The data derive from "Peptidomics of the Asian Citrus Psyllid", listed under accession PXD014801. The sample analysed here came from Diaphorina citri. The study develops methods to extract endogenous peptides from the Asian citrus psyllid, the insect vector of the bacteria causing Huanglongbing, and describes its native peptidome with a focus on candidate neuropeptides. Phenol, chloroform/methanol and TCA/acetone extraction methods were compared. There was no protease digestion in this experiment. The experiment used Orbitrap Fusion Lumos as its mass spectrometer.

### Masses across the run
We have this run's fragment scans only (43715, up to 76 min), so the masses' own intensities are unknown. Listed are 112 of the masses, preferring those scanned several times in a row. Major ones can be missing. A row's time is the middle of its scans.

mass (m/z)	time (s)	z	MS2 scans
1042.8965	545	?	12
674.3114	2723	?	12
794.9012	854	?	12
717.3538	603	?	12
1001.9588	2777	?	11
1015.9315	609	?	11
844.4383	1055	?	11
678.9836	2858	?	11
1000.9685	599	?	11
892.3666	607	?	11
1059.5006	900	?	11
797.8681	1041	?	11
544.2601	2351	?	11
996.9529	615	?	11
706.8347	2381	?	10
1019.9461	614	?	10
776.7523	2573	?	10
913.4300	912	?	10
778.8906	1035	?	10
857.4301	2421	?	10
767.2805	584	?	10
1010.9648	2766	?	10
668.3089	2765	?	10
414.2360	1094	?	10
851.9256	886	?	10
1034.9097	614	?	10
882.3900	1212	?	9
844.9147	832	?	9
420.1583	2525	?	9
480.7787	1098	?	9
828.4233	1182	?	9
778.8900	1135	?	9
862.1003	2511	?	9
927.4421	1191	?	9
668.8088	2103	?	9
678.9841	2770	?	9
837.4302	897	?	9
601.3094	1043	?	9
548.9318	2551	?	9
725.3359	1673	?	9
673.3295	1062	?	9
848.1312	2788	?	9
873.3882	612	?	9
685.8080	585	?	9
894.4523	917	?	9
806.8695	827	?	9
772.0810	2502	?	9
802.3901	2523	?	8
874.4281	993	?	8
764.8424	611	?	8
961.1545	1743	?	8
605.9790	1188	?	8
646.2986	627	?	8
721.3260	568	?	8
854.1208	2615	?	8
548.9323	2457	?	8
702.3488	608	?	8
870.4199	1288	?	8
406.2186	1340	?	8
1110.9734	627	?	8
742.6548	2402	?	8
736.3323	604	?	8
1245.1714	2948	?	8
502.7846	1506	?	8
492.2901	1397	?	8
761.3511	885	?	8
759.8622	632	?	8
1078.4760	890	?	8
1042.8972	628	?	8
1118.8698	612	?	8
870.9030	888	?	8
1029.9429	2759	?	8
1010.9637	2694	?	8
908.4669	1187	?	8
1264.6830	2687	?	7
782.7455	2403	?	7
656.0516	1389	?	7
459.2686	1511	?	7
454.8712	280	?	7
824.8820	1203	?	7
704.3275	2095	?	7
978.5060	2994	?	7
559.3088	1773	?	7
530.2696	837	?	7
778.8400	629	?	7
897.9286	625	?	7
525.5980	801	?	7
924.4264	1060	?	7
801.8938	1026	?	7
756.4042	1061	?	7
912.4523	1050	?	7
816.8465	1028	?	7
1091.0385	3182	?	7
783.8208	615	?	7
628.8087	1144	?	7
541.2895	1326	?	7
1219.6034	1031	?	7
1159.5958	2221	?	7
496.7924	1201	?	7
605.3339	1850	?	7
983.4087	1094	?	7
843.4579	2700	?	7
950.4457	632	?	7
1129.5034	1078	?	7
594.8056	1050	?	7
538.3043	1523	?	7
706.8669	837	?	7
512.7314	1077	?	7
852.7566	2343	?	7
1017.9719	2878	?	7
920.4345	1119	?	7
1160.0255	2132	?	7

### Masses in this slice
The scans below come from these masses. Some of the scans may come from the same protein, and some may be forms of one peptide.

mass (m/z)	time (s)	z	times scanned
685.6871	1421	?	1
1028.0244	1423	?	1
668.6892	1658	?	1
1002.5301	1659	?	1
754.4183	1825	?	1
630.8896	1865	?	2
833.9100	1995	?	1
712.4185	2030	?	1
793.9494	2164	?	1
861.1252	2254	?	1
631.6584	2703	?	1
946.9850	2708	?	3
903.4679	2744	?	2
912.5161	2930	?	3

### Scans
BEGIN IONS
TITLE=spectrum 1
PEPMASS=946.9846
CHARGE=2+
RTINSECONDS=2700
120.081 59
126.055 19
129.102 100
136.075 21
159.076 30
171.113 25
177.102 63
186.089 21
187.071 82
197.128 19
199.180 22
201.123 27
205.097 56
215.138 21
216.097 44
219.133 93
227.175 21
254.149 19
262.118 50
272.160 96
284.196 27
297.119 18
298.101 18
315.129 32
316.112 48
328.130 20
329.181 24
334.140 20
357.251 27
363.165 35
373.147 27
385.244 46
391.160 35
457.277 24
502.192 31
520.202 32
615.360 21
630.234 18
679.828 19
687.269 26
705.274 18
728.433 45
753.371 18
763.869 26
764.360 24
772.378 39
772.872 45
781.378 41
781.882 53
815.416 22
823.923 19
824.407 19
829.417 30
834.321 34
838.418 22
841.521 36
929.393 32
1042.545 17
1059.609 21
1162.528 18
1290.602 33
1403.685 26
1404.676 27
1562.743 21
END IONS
Ions assigned:
120.08,imm. F
177.10,a2
201.12,y2-H2O
205.10,b2
219.13,y2
254.15,int(LTG-H2O)
262.12,b3
272.16,int(LTG)
284.20,int(GLL)
297.12,int(EGQ-H2O)
298.10,int(GEE-H2O)
315.13,int(EGQ)
316.11,int(GEE)
329.18,int(SQL)
334.14,int(FGE)
363.17,a4
373.15,b4-H2O
385.24,int(LTGL)
391.16,b4
457.28,int(LKSQ)
502.19,b5-H2O
520.20,b5
687.27,b7-H2O
705.27,b7
772.38,b15-H2O^2
772.87,b15-NH3^2
781.38,b15^2
781.88,b15^2 isotope
834.32,b8
929.39,b9-H2O
1162.53,b11
1290.60,b12
1403.69,b13
Candidate sequences:
* GFGEEGQELKSQLTGLLS - 99%

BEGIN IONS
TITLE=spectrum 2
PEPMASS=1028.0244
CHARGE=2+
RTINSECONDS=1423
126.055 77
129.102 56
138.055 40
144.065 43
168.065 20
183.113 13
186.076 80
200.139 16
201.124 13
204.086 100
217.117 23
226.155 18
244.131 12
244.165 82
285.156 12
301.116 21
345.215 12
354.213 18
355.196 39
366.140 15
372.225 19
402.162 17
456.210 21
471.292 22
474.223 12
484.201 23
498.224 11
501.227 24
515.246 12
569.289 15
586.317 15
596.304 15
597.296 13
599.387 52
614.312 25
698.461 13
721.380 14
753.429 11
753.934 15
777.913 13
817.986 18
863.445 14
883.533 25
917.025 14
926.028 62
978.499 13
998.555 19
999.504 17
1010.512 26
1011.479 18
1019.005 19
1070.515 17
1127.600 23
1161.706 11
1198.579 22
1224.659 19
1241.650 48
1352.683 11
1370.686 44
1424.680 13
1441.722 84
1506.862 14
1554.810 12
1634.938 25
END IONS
Ions assigned:
129.10,y1-H2O
183.11,b2-H2O
201.12,b2
226.16,y2-H2O
244.17,y2
285.16,int(GNI)
301.12,int(EGN)
354.21,y3-H2O
355.20,y3-NH3
372.23,y3
402.16,int(TEGN)
471.29,y4
484.20,b5-NH3
501.23,b5
586.32,a6
596.30,b6-H2O
597.30,b6-NH3
599.39,y5
614.31,b6
698.46,y6
721.38,y13^2
777.91,y14^2
863.45,y16^2
883.53,y8
978.50,y18^2
998.56,y9
1019.01,prec-H2O^2
1127.60,y10
1241.65,y11
1352.68,y12-H2O
1370.69,y12
1424.68,y13-NH3
1441.72,y13
1554.81,y14
Candidate sequences:
* VTEGNIAENEDNAVKVQPK - 99%

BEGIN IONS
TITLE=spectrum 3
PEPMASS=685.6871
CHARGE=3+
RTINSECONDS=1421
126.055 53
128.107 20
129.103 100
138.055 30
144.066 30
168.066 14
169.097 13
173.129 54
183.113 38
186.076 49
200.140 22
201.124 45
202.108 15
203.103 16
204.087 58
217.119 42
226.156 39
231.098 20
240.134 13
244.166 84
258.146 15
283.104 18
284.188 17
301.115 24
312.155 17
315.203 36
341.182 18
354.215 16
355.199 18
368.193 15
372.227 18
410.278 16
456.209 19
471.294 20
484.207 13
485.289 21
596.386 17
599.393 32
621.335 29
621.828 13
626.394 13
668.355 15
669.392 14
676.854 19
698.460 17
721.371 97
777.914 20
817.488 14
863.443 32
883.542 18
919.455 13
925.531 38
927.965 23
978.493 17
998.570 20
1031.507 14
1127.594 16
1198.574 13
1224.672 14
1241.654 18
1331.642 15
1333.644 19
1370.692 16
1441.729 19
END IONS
Same neutral mass as scan 2, at another charge and at about the same time. Shared peaks include that scan's y10, y11, y12, y13, y13^2, y14^2, y16^2 and y18^2.
Ions assigned:
129.10,y1-H2O
173.13,a2
183.11,b2-H2O
201.12,b2
203.10,int(TE-CO)
226.16,y2-H2O
231.10,int(TE)
244.17,y2
283.10,int(EGN-H2O)
301.12,int(EGN)
312.16,b3-H2O
354.22,y3-H2O
355.20,y3-NH3
372.23,y3
471.29,y4
484.21,b5-NH3
599.39,y5
621.34,y11^2
676.85,y12-H2O^2
698.46,y6
721.37,y13^2
777.91,y14^2
863.44,y16^2
883.54,y8
919.46,y17-NH3^2
927.97,y17^2
978.49,y18^2
998.57,y9
1127.59,y10
1241.65,y11
1370.69,y12
1441.73,y13
Candidate sequences:
* VTEGNIAENEDNAVKVQPK - 99%

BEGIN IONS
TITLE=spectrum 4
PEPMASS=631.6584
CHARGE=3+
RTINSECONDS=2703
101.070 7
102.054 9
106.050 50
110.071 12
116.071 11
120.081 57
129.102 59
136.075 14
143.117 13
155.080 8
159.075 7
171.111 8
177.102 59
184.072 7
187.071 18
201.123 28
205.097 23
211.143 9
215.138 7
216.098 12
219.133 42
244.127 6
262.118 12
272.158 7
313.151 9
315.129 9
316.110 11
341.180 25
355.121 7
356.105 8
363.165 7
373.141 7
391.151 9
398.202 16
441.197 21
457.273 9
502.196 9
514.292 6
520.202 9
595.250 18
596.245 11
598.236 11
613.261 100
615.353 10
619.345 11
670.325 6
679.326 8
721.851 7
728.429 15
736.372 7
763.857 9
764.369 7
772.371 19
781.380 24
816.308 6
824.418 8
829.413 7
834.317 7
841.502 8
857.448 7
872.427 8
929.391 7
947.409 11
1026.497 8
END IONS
Same neutral mass as scan 1, at another charge and at about the same time. Recurring here: that scan's b2, b3, b5, b8, b15^2 and y2.
Ions assigned:
101.07,imm. Q
102.05,imm. E
106.05,y1
120.08,imm. F
177.10,a2
201.12,y2-H2O
205.10,b2
219.13,y2
262.12,b3
272.16,int(LTG)
315.13,int(EGQ)
457.27,int(LKSQ)
502.20,b5-H2O
520.20,b5
772.37,b15-H2O^2
781.38,b15^2
816.31,b8-H2O
834.32,b8
929.39,b9-H2O
947.41,b9
Candidate sequences:
* GFGEEGQELKSQLTGLLS - 90%

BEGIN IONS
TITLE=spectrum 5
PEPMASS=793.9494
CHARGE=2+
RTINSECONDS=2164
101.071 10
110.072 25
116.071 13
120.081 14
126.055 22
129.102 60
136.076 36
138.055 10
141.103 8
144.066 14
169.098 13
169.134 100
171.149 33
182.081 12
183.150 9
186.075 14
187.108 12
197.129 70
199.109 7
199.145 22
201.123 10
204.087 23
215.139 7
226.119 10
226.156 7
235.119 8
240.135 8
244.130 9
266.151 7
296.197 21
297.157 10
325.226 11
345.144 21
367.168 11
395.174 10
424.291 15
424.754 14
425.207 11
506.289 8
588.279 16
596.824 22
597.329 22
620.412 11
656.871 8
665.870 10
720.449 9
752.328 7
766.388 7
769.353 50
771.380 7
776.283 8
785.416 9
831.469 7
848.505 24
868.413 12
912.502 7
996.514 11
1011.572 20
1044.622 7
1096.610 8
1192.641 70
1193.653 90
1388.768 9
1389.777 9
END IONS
Ions assigned:
101.07,imm. Q
136.08,imm. Y
171.15,a2
182.08,y1
199.15,b2
296.20,b3
297.16,int(PAQ)
325.23,int(PVK)
345.14,y2
424.29,int(VPVK)
588.28,int(PAQQY)
596.82,y10^2
597.33,y10^2 isotope
620.41,int(PVPVKV)
752.33,y6-NH3
769.35,y6
868.41,y7
996.51,y8
1192.64,y10
1193.65,y10 isotope
1388.77,y12
1389.78,y12 isotope
Candidate sequences:
* VVPVPVKVPAQQYY - 99%

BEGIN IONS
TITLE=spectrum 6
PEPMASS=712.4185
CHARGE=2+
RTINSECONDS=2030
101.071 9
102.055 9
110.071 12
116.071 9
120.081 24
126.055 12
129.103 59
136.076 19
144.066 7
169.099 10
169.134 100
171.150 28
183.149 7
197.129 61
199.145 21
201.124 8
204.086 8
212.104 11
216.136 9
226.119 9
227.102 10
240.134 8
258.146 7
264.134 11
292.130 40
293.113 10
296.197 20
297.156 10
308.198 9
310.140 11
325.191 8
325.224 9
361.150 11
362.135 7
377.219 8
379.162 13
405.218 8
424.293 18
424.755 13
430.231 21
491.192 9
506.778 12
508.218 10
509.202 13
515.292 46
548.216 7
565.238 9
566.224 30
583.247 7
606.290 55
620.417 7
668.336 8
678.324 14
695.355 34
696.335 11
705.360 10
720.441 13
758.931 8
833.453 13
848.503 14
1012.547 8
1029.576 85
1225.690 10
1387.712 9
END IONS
Relative to scan 5, this peptide measures about 163.06 Da lighter. Recurring here: that scan's b2 and b3. Moved by the same mass, divided by the ion's charge: scan 5's y6 to 606.29 (y5 here), y7 to 705.36 (y6 here), y8 to 833.45 (y7 here), y10 to 1029.58 (y9 here), y10^2 to 515.29 (y9^2 here).
Ions assigned:
101.07,imm. Q
136.08,imm. Y
171.15,a2
199.15,b2
292.13,y2-H2O
293.11,y2-NH3
296.20,b3
297.16,int(PAQ)
310.14,y2
325.22,int(PVK)
424.29,int(VPVK)
506.78,y9-NH3^2
515.29,y9^2
606.29,y5
620.42,int(PVPVKV)
705.36,y6
833.45,y7
1012.55,y9-NH3
1029.58,y9
1225.69,y11
Candidate sequences:
* VVPVPVKVPAQQY - 99%

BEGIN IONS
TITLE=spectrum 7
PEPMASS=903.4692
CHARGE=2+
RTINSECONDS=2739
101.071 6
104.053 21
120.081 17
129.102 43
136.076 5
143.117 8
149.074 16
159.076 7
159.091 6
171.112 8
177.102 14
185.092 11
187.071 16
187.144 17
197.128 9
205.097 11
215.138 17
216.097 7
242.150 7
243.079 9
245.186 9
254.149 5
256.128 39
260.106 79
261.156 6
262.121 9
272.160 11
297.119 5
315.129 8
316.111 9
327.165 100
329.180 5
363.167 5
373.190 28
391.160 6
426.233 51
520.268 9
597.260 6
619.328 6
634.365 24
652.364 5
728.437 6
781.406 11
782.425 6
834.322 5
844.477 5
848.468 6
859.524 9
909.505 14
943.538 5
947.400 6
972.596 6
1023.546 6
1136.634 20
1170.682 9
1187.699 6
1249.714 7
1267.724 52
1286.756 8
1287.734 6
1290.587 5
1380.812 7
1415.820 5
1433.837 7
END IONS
Compared with scan 4, the neutral mass is about 87.03 Da lighter. The peaks in common include scan 4's b2, b3, b8 and b9.
Ions assigned:
101.07,imm. Q
120.08,imm. F
177.10,a2
205.10,b2
245.19,y2
262.12,b3
363.17,a4
391.16,b4
834.32,b8
859.52,y8
947.40,b9
972.60,y9
1286.76,y12
1290.59,b12
Candidate sequences:
* GFGEEGQELKSQLTGLL - 90%

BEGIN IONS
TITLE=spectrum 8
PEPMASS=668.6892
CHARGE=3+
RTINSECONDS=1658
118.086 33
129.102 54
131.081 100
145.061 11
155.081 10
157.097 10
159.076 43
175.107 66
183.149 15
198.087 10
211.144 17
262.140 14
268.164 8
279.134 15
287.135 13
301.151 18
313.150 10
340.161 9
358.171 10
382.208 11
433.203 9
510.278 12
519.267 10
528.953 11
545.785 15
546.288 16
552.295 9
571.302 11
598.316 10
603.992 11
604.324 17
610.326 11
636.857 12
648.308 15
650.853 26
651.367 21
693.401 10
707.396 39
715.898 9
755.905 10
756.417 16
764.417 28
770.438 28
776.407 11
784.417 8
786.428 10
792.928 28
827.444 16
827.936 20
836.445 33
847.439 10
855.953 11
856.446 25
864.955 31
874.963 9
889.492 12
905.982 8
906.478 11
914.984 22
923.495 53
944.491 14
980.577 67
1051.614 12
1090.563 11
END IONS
Ions assigned:
118.09,y1
131.08,a2
157.10,y2-H2O
159.08,b2
175.11,y2
262.14,y3
268.16,int(PGL)
301.15,y4-H2O
313.15,b4
382.21,int(PGLN)
433.20,y5
519.27,int(PGLNH)
546.29,y6
648.31,int(PGLNHE)
786.43,b15^2
874.96,y17^2
906.48,b18-H2O^2
914.98,y18-NH3^2
923.50,y18^2
Candidate sequences:
* SAPGLNHEKKDAPLLNGSGV - 90%

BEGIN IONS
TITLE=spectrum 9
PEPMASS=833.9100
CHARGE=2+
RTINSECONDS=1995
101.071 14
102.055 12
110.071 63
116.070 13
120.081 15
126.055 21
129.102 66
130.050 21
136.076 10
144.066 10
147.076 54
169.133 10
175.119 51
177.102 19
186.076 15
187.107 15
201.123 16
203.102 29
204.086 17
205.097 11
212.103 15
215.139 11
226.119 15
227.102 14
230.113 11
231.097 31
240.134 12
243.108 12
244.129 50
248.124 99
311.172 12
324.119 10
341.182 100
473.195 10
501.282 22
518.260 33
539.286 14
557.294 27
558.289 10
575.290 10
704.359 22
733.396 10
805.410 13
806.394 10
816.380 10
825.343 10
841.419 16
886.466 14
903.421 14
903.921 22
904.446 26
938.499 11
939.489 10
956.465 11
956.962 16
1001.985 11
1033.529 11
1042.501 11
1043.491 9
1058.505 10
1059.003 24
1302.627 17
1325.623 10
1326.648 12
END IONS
Ions assigned:
101.07,imm. Q
102.06,imm. E
120.08,imm. F
130.05,y1-NH3
147.08,y1
187.11,a2
230.11,y2-H2O
231.10,y2-NH3
248.12,y2
539.29,b5-H2O
557.29,b5
704.36,b6
805.41,b7
886.47,b8-H2O
1033.53,b9
1302.63,b12-H2O
Candidate sequences:
* DVDKVFTVEEGTVTQ - 90%

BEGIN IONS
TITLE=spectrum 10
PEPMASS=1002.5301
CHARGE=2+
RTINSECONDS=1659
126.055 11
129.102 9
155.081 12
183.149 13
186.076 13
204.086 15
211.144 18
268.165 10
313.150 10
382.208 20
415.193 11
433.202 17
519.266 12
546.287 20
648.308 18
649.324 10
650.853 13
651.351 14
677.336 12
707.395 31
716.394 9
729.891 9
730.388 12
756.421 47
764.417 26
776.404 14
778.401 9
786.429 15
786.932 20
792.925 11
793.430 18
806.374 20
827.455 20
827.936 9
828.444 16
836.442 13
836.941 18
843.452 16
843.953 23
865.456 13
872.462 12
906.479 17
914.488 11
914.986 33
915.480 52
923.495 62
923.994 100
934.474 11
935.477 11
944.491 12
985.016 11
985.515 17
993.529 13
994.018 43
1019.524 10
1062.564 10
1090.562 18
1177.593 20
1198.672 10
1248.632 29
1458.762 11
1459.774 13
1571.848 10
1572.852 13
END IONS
Same neutral mass as scan 8, at another charge and at about the same time. Recurring here: that scan's b4, b15^2, y5, y6 and y18^2.
Ions assigned:
155.08,int(PG)
183.15,int(PL-CO)
211.14,int(PL)
268.17,int(PGL)
313.15,b4
382.21,int(PGLN)
415.19,y5-H2O
433.20,y5
519.27,int(PGLNH)
546.29,y6
648.31,int(PGLNHE)
677.34,b7
729.89,b14^2
730.39,b14^2 isotope
756.42,y8
786.43,b15^2
786.93,b15^2 isotope
806.37,b8
827.46,y9
843.45,b16^2
843.95,b16^2 isotope
906.48,b18-H2O^2
914.49,y18-H2O^2
914.99,y18-NH3^2
915.48,b18^2
923.50,y18^2
923.99,y18^2 isotope
934.47,b9
935.48,b19-NH3^2
993.53,prec-H2O^2
994.02,prec-NH3^2
1062.56,b10
1177.59,b11
1198.67,y12
1248.63,b12
1458.76,b14
1459.77,b14 isotope
1571.85,b15
1572.85,b15 isotope
Candidate sequences:
* SAPGLNHEKKDAPLLNGSGV - 99%

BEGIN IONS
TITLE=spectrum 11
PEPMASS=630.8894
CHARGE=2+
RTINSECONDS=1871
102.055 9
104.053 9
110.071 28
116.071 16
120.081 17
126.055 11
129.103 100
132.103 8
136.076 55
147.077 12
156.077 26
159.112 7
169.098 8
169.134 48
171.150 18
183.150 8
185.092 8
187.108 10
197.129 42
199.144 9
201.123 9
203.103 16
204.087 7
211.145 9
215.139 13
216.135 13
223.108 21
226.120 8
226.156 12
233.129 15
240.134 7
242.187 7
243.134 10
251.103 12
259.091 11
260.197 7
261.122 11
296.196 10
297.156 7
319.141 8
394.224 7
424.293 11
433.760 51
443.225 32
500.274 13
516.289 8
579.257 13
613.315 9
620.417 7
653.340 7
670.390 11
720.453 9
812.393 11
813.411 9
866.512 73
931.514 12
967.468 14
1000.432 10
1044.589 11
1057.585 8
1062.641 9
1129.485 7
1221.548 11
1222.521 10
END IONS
Compared with scan 6, the neutral mass is about 163.06 Da lighter. Recurring here: that scan's b2 and b3. Moved by the same mass, divided by the ion's charge: that scan's y2 to 147.08 (y1 here), y5 to 443.23 (y4 here), y7 to 670.39 (y6 here), y9 to 866.51 (y8 here), y9^2 to 433.76 (y8^2 here).
Ions assigned:
147.08,y1
171.15,a2
199.14,b2
296.20,b3
297.16,int(PAQ)
424.29,int(VPVK)
433.76,y8^2
443.23,y4
620.42,int(PVPVKV)
670.39,y6
866.51,y8
1062.64,y10
Candidate sequences:
* VVPVPVKVPAQQ - 95%

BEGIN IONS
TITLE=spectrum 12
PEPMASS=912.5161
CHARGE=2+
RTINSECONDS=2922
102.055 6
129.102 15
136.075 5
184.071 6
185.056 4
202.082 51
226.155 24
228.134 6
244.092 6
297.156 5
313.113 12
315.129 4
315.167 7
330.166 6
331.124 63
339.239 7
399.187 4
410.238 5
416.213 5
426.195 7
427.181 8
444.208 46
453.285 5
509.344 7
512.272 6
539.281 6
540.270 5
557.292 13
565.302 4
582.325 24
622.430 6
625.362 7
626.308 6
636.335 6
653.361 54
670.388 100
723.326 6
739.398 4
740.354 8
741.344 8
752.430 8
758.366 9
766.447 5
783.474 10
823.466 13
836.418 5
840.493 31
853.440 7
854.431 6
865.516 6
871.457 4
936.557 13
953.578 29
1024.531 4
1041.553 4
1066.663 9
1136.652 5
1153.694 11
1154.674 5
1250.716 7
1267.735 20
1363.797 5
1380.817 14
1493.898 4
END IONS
Ions assigned:
102.06,imm. E
184.07,b2-H2O
185.06,b2-NH3
202.08,b2
226.16,int(PK)
228.13,int(IN)
244.09,int(NE)
297.16,int(INS-H2O)
313.11,b3-H2O
315.13,y3-NH3
315.17,int(INS)
330.17,int(SEI)
331.12,b3
339.24,int(LPK)
416.21,a4
426.20,b4-H2O
427.18,b4-NH3
444.21,b4
453.29,int(PKLN)
539.28,b5-H2O
540.27,b5-NH3
557.29,b5
582.33,int(PKLNE)
625.36,y12-H2O^2
653.36,y6-NH3
670.39,y6
740.35,b7-H2O
741.34,b7-NH3
758.37,b7
766.45,y7-NH3
783.47,y7
823.47,y8-NH3
840.49,y8
853.44,b8-H2O
854.43,b8-NH3
871.46,b8
936.56,y9-NH3
953.58,y9
1024.53,b10-NH3
1041.55,b10
1066.66,y10
1153.69,y11
1250.72,y12-NH3
1267.74,y12
1363.80,y13-NH3
1380.82,y13
1493.90,y14
Candidate sequences:
* NSEIINSILGLPKLNEA-[-0.9840] - 99%

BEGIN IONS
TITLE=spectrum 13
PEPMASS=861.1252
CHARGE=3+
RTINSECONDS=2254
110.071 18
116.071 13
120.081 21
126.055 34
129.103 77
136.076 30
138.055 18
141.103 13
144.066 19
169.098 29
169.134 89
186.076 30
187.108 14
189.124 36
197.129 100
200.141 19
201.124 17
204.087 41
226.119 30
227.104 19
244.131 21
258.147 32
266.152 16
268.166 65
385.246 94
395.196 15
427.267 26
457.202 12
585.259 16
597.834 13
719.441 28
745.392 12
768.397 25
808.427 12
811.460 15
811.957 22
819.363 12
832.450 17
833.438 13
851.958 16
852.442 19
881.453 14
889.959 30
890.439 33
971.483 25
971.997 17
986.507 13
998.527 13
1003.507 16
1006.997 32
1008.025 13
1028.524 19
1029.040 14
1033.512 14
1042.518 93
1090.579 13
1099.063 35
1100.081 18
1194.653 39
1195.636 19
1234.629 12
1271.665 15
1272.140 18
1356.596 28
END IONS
Ions assigned:
136.08,imm. Y
189.12,y2
200.14,b2
268.17,int(GIP)
385.25,y4
427.27,b4
597.83,b11^2
889.96,b16^2
971.48,b17^2
1007.00,b18^2
1033.51,b19-H2O^2
1042.52,b19^2
1099.06,b20^2
1194.65,b11
Candidate sequences:
* AKNIPEENKGIPETEQYAAIPVAV - 90%

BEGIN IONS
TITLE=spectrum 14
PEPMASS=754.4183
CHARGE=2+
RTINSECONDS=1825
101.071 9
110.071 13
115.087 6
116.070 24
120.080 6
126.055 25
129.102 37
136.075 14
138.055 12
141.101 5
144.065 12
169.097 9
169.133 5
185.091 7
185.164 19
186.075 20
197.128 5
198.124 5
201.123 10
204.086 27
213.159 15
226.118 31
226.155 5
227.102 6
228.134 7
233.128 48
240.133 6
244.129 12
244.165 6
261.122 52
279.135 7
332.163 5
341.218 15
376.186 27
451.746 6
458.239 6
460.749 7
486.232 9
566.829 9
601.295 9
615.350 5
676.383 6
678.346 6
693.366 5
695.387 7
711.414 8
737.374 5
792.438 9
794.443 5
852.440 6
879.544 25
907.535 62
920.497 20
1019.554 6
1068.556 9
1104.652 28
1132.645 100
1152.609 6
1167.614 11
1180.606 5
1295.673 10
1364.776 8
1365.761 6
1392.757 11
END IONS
Ions assigned:
101.07,imm. Q
116.07,y1
136.08,imm. Y
185.16,a2
213.16,b2
261.12,y2-H2O
279.14,y2
341.22,b3
376.19,y3
486.23,y4-H2O
566.83,b10^2
601.30,y5
615.35,b11^2
711.41,b6
879.54,a8
907.54,b8
1104.65,a10
1132.65,b10
1167.61,y10
1295.67,y11
1392.76,b12
Candidate sequences:
* IVQVDRPVPQPYP - 99%

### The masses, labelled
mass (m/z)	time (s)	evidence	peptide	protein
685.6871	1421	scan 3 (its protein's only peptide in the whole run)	VTEGNIAENEDNAVKVQPK	Signal recognition particle subunit SRP68 (A0A1S4EAW6) (rests on one peptide)
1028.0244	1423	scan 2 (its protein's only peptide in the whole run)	VTEGNIAENEDNAVKVQPK	Signal recognition particle subunit SRP68 (A0A1S4EAW6) (rests on one peptide)
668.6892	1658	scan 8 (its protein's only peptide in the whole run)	SAPGLNHEKKDAPLLNGSGV	Fragile X mental retardation syndrome-related protein 1 (A0A3Q0II02) (rests on one peptide)
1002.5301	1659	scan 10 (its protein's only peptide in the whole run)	SAPGLNHEKKDAPLLNGSGV	Fragile X mental retardation syndrome-related protein 1 (A0A3Q0II02) (rests on one peptide)
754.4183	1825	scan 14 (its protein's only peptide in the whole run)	IVQVDRPVPQPYP	Titin-like (A0A1S4E664) (rests on one peptide)
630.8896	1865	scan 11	VVPVPVKVPAQQ	Cuticle protein 8-like (A0A1S4EF94)
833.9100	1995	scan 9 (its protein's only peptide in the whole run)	DVDKVFTVEEGTVTQ	Facilitated trehalose transporter Tret1-like (A0A1S4E9Z1) (rests on one peptide)
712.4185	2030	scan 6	VVPVPVKVPAQQY	Cuticle protein 8-like (A0A1S4EF94)
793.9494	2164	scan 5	VVPVPVKVPAQQYY	Cuticle protein 8-like (A0A1S4EF94)
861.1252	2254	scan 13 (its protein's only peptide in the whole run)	AKNIPEENKGIPETEQYAAIPVAV	Proteasome subunit beta (A0A1S4EGJ4) (rests on one peptide)
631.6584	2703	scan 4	GFGEEGQELKSQLTGLLS	Calpain-A isoform X1 (A0A1S3D0P2)
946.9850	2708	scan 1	GFGEEGQELKSQLTGLLS	Calpain-A isoform X1 (A0A1S3D0P2)
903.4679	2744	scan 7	GFGEEGQELKSQLTGLL	Calpain-A isoform X1 (A0A1S3D0P2)
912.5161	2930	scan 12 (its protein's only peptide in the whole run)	NSEIINSILGLPKLNEA-[-0.9840]	Neuropeptide (A0A2U9PG09) (rests on one peptide)

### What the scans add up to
- Scans 1, 4 and 7: 2 peptides of Calpain-A isoform X1 (LOC103508959, A0A1S3D0P2). These scans cover residues 2-19 of its 794 residues.
- Scans 5, 6 and 11: 3 peptides of Cuticle protein 8-like (LOC103512186, A0A1S4EF94). These scans cover residues 140-153 of its 259 residues.